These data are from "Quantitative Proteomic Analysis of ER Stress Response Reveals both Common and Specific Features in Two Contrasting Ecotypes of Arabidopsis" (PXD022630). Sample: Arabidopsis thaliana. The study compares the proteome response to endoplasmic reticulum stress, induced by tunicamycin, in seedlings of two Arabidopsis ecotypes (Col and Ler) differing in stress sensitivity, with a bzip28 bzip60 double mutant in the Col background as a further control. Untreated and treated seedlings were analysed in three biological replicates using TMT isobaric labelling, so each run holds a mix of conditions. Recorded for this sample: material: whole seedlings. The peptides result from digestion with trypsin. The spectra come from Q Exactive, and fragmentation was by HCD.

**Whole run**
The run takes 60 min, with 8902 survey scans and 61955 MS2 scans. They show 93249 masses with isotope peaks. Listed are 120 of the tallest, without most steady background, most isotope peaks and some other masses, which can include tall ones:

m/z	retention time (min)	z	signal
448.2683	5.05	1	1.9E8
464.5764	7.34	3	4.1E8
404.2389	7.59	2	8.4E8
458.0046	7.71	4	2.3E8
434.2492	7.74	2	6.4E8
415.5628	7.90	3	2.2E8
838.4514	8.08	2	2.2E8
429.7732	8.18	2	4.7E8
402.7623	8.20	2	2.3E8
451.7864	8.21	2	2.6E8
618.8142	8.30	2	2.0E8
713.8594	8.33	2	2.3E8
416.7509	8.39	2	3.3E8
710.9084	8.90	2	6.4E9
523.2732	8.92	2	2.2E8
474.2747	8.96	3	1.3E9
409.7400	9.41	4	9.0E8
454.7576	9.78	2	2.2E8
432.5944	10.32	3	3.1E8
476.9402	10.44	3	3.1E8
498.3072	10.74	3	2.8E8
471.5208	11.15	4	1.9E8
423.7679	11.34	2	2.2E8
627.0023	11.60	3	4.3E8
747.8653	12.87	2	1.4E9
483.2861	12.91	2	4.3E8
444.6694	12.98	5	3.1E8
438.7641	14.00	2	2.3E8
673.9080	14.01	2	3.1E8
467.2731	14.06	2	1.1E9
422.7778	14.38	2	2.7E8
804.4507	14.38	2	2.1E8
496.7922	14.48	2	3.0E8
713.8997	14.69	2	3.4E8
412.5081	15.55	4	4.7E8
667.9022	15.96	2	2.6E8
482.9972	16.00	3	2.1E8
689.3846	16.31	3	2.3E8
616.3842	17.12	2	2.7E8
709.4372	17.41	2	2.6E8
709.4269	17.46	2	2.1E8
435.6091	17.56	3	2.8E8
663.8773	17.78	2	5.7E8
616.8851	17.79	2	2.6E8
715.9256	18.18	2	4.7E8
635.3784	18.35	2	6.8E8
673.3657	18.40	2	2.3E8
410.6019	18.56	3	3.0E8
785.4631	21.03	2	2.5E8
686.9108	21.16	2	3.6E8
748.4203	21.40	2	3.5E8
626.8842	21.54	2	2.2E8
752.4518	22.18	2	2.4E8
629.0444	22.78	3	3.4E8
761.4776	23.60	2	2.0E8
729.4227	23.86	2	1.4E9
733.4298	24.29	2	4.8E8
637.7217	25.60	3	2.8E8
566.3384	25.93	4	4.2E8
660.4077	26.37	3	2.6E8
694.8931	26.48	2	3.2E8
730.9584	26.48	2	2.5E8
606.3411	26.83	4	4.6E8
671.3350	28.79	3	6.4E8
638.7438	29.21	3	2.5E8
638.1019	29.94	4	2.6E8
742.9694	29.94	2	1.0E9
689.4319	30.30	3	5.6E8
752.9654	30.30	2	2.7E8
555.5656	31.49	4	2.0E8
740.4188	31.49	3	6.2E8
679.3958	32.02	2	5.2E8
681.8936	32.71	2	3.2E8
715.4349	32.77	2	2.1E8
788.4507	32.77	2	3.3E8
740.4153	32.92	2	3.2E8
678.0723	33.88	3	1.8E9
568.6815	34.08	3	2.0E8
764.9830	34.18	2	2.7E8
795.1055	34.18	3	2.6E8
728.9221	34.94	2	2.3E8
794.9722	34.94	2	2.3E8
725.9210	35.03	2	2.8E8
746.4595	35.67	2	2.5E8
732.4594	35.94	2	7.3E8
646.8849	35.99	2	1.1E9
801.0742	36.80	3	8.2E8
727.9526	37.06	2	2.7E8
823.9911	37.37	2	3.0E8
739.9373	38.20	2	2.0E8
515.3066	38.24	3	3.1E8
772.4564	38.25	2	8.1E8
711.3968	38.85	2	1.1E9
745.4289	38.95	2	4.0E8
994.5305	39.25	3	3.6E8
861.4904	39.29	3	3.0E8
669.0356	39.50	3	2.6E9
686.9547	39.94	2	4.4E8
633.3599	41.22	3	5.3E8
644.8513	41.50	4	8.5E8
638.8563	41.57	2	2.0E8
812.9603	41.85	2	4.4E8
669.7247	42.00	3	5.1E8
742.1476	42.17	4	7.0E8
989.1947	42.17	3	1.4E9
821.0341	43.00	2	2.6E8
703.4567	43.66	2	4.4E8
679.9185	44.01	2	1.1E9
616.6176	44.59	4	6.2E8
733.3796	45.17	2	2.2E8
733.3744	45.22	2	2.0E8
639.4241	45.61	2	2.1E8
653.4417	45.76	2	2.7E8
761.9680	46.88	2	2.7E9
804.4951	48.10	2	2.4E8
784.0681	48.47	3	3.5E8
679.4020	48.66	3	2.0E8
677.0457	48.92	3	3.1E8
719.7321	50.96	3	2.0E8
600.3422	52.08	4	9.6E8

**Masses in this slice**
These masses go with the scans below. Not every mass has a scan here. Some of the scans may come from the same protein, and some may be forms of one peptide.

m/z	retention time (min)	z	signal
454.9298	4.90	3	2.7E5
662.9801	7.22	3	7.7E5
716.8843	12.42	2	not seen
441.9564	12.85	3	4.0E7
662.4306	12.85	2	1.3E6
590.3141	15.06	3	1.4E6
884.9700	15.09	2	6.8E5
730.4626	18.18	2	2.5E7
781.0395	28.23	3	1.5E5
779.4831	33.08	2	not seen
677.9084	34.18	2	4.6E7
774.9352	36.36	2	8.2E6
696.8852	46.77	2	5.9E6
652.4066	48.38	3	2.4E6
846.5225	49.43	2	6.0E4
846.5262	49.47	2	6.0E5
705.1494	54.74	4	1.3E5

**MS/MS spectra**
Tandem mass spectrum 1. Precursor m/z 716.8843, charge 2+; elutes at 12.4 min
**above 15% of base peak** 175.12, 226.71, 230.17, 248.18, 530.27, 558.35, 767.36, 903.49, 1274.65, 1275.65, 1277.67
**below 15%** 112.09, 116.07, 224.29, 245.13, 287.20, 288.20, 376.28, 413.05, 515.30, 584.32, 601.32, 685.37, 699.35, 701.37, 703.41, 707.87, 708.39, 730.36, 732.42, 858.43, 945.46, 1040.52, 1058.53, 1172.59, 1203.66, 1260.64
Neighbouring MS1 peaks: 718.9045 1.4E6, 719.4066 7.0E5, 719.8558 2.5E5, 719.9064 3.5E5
Sequence: (tmt)-GQDAEQSLLSR
P(correct): 90%
Identified fragments: Imm-R-NH3 112.09 | y1+ 175.12 | whole tag 230.17 | y2-NH3+ 245.13 | b1+ 287.20 | b3+ 530.27 | b4+ 601.32 | y6+ 703.41 | prec-H2O++ 707.87 | prec-NH3++ 708.39 | b5+ 730.36 | b6+ 858.43 | y8+ 903.49 | b7+ 945.46 | b8-H2O+ 1040.52 | b8+ 1058.53

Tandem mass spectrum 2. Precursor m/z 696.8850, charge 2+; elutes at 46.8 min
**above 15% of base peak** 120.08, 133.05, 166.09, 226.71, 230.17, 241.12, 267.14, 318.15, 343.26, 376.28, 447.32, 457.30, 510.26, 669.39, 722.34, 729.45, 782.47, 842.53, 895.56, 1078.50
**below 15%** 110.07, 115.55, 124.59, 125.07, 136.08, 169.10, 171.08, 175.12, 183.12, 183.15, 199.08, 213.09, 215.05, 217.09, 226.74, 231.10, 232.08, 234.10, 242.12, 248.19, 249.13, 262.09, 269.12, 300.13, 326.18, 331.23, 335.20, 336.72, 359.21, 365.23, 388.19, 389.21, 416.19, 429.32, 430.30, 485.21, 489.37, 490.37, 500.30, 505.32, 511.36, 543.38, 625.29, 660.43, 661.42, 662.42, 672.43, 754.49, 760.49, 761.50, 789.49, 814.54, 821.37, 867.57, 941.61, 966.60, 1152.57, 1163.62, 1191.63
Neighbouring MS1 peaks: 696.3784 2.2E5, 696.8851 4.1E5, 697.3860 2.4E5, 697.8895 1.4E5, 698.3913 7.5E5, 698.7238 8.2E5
Sequence: (tmt)-LNPDLIAC(cam)TF
P(correct): 99%
Identified fragments: Imm-F 120.08 | Imm-C(cam) 133.05 | y1+ 166.09 | whole tag 230.17 | y2-H2O+ 249.13 | y2+ 267.14 | internal PDL 326.18 | b1+ 343.26 | b2+ 457.30 | b4+ 669.39 | a5+ 754.49 | b5+ 782.47 | a6+ 867.57 | b6+ 895.56 | b7+ 966.60

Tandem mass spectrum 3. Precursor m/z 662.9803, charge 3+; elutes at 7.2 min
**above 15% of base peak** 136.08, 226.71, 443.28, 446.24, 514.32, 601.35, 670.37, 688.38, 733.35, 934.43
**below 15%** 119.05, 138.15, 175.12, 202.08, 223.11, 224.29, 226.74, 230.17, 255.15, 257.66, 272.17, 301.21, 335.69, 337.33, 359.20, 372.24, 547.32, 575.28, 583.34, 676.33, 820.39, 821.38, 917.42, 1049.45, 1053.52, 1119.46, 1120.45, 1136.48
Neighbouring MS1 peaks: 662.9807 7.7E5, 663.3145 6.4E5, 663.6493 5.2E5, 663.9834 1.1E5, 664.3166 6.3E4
Sequence: (tmt)-AAAASSYSDNSGTESSPR
P(correct): 90%
Identified fragments: Imm-Y 136.08 | y1+ 175.12 | internal NS 202.08 | whole tag 230.17 | y2-NH3+ 255.15 | y2+ 272.17 | b1+ 301.21 | y3+ 359.20 | b2+ 372.24 | b3+ 443.28 | y4+ 446.24 | b4+ 514.32 | y5+ 575.28 | b5-H2O+ 583.34 | b5+ 601.35 | b6-H2O+ 670.37 | y6+ 676.33 | b6+ 688.38 | y7+ 733.35 | y8+ 820.39 | y8+ isotope 821.38 | y9+ 934.43 | y10+ 1049.45 | b9+ 1053.52 | y11-NH3+ 1119.46 | y11+ 1136.48

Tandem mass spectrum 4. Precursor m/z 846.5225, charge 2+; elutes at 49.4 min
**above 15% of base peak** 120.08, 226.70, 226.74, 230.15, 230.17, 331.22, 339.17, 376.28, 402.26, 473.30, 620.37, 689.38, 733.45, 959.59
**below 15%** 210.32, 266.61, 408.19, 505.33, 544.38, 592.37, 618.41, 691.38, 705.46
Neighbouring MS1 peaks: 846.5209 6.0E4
Sequence: (tmt)-TAAFLIPMLEK(tmt)
P(correct): 99%
Identified fragments: Imm-F 120.08 | whole tag 230.17 | b1+ 331.22 | y1+ 376.28 | b2+ 402.26 | b3+ 473.30 | y2+ 505.33 | a4+ 592.37 | y3+ 618.41 | b4+ 620.37 | a5+ 705.46 | b5+ 733.45 | y6+ 959.59

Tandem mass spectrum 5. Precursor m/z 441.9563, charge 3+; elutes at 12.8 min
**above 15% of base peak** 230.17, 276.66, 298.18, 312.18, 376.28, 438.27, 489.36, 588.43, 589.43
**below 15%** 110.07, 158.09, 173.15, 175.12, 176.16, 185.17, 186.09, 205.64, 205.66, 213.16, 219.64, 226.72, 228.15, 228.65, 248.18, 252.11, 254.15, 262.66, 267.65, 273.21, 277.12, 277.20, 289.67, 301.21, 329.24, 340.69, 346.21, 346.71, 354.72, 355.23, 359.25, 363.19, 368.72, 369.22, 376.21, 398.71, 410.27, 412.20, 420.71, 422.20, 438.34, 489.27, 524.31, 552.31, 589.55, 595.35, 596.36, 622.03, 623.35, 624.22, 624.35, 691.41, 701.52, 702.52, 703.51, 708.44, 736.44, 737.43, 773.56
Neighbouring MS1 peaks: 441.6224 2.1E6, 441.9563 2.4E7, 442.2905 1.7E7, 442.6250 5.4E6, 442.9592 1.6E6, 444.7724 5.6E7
Sequence: (tmt)-AHNALVLK(tmt)
P(correct): 90%
Identified fragments: Imm-H 110.07 | internal NA-CO 158.09 | internal LV-CO 185.17 | internal NA 186.09 | internal LV 213.16 | b2++ 219.64 | whole tag 230.17 | internal HN 252.11 | b3-H2O++ 267.65 | a1+ 273.21 | b3++ 276.66 | b1+ 301.21 | b4++ 312.18 | y1-NH3+ 359.25 | b5++ 368.72 | y1+ 376.28 | a2+ 410.27 | b2+ 438.27 | y2+ 489.36 | a3+ 524.31 | b3+ 552.31 | y3+ 588.43 | a4+ 595.35 | b4+ 623.35 | y4+ 701.52 | a5+ 708.44 | b5+ 736.44

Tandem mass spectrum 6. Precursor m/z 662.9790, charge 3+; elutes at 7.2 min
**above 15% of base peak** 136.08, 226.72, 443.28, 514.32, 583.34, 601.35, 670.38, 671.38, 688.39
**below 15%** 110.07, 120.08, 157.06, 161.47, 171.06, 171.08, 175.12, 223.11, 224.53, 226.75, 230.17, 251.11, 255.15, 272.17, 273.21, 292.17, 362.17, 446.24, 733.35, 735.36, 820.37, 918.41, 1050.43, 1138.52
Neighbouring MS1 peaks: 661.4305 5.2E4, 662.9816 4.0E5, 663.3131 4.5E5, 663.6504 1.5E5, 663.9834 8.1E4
Same precursor as scan 3 and at about the same time. Shared peaks include that scan's b4+, b5+, b6+, y1+, y2+, y4+, y7+ and y8+.
Sequence: (tmt)-AAAASSYSDNSGTESSPR
P(correct): 90%
Identified fragments: Imm-Y 136.08 | y1+ 175.12 | internal SY-CO 223.11 | whole tag 230.17 | internal SY 251.11 | y2-NH3+ 255.15 | y2+ 272.17 | a1+ 273.21 | b3+ 443.28 | y4+ 446.24 | b4+ 514.32 | b5-H2O+ 583.34 | b5+ 601.35 | b6-H2O+ 670.38 | b6+ 688.39 | y7+ 733.35 | y8+ 820.37

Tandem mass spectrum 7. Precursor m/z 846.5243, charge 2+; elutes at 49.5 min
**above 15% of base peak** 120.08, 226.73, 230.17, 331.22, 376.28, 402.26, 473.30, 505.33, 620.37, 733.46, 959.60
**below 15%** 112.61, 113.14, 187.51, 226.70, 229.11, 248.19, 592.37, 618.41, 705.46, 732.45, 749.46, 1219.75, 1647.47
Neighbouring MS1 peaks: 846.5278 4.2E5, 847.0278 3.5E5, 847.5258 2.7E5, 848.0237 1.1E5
Same precursor as scan 4 and at about the same time. The peaks in common include that scan's b2+, b3+, b4+, b5+, y1+, y2+, y3+ and y6+.
Sequence: (tmt)-TAAFLIPMLEK(tmt)
P(correct): 99%
Identified fragments: Imm-F 120.08 | internal PM 229.11 | whole tag 230.17 | b1+ 331.22 | y1+ 376.28 | b2+ 402.26 | b3+ 473.30 | y2+ 505.33 | a4+ 592.37 | y3+ 618.41 | b4+ 620.37 | a5+ 705.46 | b5+ 733.46 | y4+ 749.46 | y6+ 959.60 | y8+ 1219.75

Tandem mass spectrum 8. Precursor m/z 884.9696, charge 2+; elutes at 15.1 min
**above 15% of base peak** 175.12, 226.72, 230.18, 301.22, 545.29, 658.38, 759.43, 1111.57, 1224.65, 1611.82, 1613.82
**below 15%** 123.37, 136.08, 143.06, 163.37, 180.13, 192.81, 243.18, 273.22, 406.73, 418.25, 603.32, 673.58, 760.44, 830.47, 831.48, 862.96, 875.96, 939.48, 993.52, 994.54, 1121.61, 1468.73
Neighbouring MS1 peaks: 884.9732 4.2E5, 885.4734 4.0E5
Sequence: (tmt)-AEDITAYQTESGVR
P(correct): 99%
Identified fragments: Imm-Y 136.08 | y1+ 175.12 | whole tag 230.18 | a1+ 273.22 | b1+ 301.22 | y4+ 418.25 | b3+ 545.29 | b4+ 658.38 | b5+ 759.43 | b5+ isotope 760.44 | b6+ 830.47 | prec-H2O++ 875.96 | y8+ 939.48 | y10+ 1111.57 | b8+ 1121.61 | y11+ 1224.65 | y13+ 1468.73

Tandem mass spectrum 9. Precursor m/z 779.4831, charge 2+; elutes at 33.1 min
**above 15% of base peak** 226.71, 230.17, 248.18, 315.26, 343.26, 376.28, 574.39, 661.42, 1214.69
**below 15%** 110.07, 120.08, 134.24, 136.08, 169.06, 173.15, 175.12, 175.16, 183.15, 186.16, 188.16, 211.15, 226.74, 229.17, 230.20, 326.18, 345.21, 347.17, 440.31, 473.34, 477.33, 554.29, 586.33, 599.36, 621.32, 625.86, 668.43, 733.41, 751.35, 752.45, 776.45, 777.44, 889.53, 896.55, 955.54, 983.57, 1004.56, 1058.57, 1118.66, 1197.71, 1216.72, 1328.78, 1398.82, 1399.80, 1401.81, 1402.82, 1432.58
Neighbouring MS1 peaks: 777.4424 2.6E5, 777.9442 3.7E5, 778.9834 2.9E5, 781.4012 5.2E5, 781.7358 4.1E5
Sequence: (tmt)-LPLDIDSPTK(tmt) as its M+1 isotope
P(correct): 99%
Identified fragments: whole tag 230.17 | a1+ 315.26 | internal PLD 326.18 | b1+ 343.26 | y1+ 376.28 | b2+ 440.31 | y2+ 477.33 | internal PLDID 554.29 | y3+ 574.39 | y4+ 661.42 | b4+ 668.43 | y5+ 776.45 | y5+ isotope 777.44 | y6+ 889.53 | b6+ 896.55 | b7+ 983.57 | y7+ 1004.56 | y9+ 1214.69

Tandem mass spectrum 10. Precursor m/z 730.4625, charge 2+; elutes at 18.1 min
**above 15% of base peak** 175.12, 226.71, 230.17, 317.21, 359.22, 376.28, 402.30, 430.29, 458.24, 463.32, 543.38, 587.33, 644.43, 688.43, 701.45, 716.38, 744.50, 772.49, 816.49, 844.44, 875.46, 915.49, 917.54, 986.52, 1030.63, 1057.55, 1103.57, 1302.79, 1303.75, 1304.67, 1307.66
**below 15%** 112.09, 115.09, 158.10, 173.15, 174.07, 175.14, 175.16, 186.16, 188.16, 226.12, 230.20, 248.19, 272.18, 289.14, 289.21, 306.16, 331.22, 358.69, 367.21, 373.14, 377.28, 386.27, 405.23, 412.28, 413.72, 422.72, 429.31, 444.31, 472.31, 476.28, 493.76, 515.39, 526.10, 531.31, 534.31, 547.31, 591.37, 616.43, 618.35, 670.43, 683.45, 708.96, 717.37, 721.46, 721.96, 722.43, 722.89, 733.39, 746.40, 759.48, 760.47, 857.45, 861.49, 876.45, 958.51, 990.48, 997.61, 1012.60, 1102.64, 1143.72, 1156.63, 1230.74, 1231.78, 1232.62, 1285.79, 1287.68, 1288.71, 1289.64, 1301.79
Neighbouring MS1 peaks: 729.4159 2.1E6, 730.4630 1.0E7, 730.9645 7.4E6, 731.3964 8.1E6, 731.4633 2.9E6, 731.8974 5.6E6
Sequence: (tmt)-SILTGAPQSK(tmt)
P(correct): 99%
Identified fragments: internal GAP 226.12 | whole tag 230.17 | a1+ 289.21 | b1+ 317.21 | y1+ 376.28 | y1+ isotope 377.28 | a2+ 402.30 | b2-H2O+ 412.28 | b2+ 430.29 | y2+ 463.32 | a3+ 515.39 | b3+ 543.38 | y3+ 591.37 | a4+ 616.43 | b4+ 644.43 | b5-H2O+ 683.45 | y4+ 688.43 | b5+ 701.45 | prec-H2O++ 721.46 | prec-NH3++ 721.96 | a6+ 744.50 | y5+ 759.48 | y5+ isotope 760.47 | b6+ 772.49 | y6+ 816.49 | y7+ 917.54 | b8+ 997.61 | y8+ 1030.63 | y9+ 1143.72

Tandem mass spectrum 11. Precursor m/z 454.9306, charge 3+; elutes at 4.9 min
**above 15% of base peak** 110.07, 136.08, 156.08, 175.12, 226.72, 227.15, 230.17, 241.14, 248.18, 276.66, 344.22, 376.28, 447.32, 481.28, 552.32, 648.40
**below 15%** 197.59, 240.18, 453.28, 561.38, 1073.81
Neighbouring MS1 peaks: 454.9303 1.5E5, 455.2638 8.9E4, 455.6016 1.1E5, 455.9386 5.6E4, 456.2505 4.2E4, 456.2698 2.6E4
Sequence: (tmt)-NHAYSNAK(tmt)
P(correct): 99%
Identified fragments: Imm-H 110.07 | Imm-Y 136.08 | whole tag 230.17 | b2++ 241.14 | b3++ 276.66 | b1+ 344.22 | y1+ 376.28 | y2+ 447.32 | a2+ 453.28 | b2+ 481.28 | b3+ 552.32 | y4+ 648.40

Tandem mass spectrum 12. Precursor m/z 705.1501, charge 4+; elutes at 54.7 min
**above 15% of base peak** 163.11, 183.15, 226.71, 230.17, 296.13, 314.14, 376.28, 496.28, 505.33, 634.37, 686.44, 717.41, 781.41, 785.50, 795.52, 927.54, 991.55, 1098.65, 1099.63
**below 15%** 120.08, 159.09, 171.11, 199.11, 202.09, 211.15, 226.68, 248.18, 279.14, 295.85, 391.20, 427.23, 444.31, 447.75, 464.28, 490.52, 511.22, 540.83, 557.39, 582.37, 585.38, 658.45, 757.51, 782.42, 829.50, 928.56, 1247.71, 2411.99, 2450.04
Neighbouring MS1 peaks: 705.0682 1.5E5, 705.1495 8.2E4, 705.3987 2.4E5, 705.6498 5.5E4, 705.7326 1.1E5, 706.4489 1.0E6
Sequence: (tmt)-ITLEVPTDLVALSNMPIM(ox)EEK(tmt)
P(correct): 99%
Identified fragments: internal VA 171.11 | internal PI-CO 183.15 | internal PT 199.11 | internal SN 202.09 | internal PI 211.15 | whole tag 230.17 | internal PTD-H2O 296.13 | internal PTD 314.14 | y1+ 376.28 | y4++ 391.20 | internal EVPT 427.23 | b2+ 444.31 | y5++ 447.75 | y6-CH4SO++ 464.28 | y6++ 496.28 | y2+ 505.33 | b3+ 557.39 | y3+ 634.37 | a4+ 658.45 | b4+ 686.44 | y4-CH4SO+ 717.41 | a5+ 757.51 | y4+ 781.41 | y4+ isotope 782.42 | b5+ 785.50 | y6-CH4SO+ 927.54 | y6+ 991.55 | b8+ 1098.65

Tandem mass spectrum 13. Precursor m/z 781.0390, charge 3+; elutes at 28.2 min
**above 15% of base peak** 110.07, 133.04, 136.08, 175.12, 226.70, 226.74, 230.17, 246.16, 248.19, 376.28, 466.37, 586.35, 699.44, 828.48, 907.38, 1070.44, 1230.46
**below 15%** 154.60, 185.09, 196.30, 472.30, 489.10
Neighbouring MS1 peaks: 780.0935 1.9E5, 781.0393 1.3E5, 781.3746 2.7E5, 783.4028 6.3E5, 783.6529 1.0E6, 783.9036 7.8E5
Sequence: (tmt)-LENIEPSVC(cam)YGDMDQDAR
P(correct): 99%
Identified fragments: Imm-C(cam) 133.04 | Imm-Y 136.08 | y1+ 175.12 | internal PS 185.09 | whole tag 230.17 | y2+ 246.16 | b3+ 586.35 | b4+ 699.44 | b5+ 828.48 | y8+ 907.38 | y9+ 1070.44

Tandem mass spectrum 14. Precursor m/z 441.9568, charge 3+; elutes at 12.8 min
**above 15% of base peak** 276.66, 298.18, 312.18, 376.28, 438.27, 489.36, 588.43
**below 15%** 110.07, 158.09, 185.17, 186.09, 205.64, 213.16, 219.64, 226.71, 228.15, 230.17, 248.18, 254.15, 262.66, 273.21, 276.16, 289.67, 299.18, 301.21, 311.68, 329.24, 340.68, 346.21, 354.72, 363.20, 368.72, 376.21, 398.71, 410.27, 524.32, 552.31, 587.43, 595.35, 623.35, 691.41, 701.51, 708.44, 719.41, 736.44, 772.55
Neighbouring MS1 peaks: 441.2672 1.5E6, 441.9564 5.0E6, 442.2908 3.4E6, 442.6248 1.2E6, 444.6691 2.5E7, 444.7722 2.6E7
The same precursor as scan 5 and at about the same time. The peaks in common include that scan's b4+, b4++, b5+, b5++, y1+, y2+, y3+ and y4+.
Sequence: (tmt)-AHNALVLK(tmt)
P(correct): 90%
Identified fragments: Imm-H 110.07 | internal NA-CO 158.09 | internal LV-CO 185.17 | internal NA 186.09 | internal LV 213.16 | b2++ 219.64 | whole tag 230.17 | a1+ 273.21 | b3++ 276.66 | b1+ 301.21 | b4++ 312.18 | b5++ 368.72 | y1+ 376.28 | a2+ 410.27 | b2+ 438.27 | y2+ 489.36 | a3+ 524.32 | b3+ 552.31 | y3+ 588.43 | a4+ 595.35 | b4+ 623.35 | y4+ 701.51 | a5+ 708.44 | b5-NH3+ 719.41 | b5+ 736.44 | y5+ 772.55

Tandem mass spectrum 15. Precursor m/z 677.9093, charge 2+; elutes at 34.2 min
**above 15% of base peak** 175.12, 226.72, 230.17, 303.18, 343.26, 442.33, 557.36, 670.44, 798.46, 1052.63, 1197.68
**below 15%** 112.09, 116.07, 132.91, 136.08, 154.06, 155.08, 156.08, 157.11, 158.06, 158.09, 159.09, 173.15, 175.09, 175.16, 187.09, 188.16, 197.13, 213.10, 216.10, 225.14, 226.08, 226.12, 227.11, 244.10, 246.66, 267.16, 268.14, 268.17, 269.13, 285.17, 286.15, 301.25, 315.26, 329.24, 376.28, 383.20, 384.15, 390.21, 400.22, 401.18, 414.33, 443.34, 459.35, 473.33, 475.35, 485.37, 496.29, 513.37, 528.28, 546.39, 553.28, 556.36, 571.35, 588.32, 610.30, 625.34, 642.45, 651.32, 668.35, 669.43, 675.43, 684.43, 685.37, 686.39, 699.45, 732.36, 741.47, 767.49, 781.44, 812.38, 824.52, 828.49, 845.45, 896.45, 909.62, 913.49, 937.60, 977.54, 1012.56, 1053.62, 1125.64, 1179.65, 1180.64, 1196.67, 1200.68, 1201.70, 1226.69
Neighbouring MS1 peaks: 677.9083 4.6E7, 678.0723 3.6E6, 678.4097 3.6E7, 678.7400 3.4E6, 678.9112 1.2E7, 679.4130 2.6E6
Sequence: (tmt)-LVDLPGLDQR
P(correct): 99%
Identified fragments: Imm-R-NH3 112.09 | internal PG 155.08 | y1-H2O+ 157.11 | y1-NH3+ 158.09 | y1+ 175.12 | internal DQ-CO 216.10 | whole tag 230.17 | internal DQ 244.10 | internal LPG 268.17 | y2-H2O+ 285.17 | y2-NH3+ 286.15 | y2+ 303.18 | a1+ 315.26 | b1+ 343.26 | internal DLPG 383.20 | y3-NH3+ 401.18 | a2+ 414.33 | b2+ 442.33 | b2+ isotope 443.34 | b3+ 557.36 | y5+ 588.32 | a4+ 642.45 | y6-NH3+ 668.35 | b4+ 670.44 | y6+ 685.37 | y7+ 798.46 | b6+ 824.52 | a7+ 909.62 | y8+ 913.49 | b7+ 937.60 | y9+ 1012.56 | b8+ 1052.63 | b8+ isotope 1053.62
Apparently also in the isolation window: (tmt)-VNQIGSVTESIEAVK(tmt) [z=3] - y1+ 376.28 | y2+ 475.35 | y3+ 546.39 | b3+ 571.35 | y4+ 675.43 | b4+ 684.43 | b6+ 828.49

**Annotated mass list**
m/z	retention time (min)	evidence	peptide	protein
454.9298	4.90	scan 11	(tmt)-NHAYSNAK(tmt)	APM1
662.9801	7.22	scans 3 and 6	(tmt)-AAAASSYSDNSGTESSPR	DRP2A
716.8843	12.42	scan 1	(tmt)-GQDAEQSLLSR	DRP2A
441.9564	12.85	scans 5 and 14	(tmt)-AHNALVLK(tmt)	DRP2A (or a close relative)
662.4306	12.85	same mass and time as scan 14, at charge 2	(tmt)-AHNALVLK(tmt)	DRP2A (or a close relative)
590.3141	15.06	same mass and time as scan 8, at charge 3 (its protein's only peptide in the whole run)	(tmt)-AEDITAYQTESGVR	RIC1 C-terminal alpha solenoid region domain-containing protein (A0A5S9XMS9) (rests on one peptide)
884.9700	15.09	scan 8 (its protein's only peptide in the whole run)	(tmt)-AEDITAYQTESGVR	RIC1 C-terminal alpha solenoid region domain-containing protein (A0A5S9XMS9) (rests on one peptide)
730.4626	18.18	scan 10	(tmt)-SILTGAPQSK(tmt)	DRP2A (or a close relative)
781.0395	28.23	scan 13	(tmt)-LENIEPSVC(cam)YGDMDQDAR	RH29
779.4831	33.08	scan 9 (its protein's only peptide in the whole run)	(tmt)-LPLDIDSPTK(tmt) as its M+1 isotope	C2 domain-containing protein (Q9FJ58) (rests on one peptide)
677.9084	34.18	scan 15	(tmt)-LVDLPGLDQR	DRP2A
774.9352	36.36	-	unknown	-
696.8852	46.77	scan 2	(tmt)-LNPDLIAC(cam)TF	APM1
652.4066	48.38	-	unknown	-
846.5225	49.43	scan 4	(tmt)-TAAFLIPMLEK(tmt)	RH29
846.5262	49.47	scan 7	(tmt)-TAAFLIPMLEK(tmt)	RH29
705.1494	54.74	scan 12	(tmt)-ITLEVPTDLVALSNMPIM(ox)EEK(tmt)	APM1

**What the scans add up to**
- Scans 1, 3, 5, 6, 10, 14 and 15: 5 peptides of Dynamin-2A (DRP2A, Q9SE83). These scans cover residues 141-150, 271-280, 520-530, 670-677 and 822-839 of its 914 residues. 2 of the peptides could also come from a close relative.
- Scans 2, 11 and 12: 3 peptides of Aminopeptidase M1 (APM1, Q8VZH2). These scans cover residues 23-32, 160-180 and 421-428 of its 879 residues.
- Scans 4, 7 and 13: 2 peptides of Putative DEAD-box ATP-dependent RNA helicase 29 (RH29, O49289). These scans cover residues 79-89 and 293-310 of its 845 residues.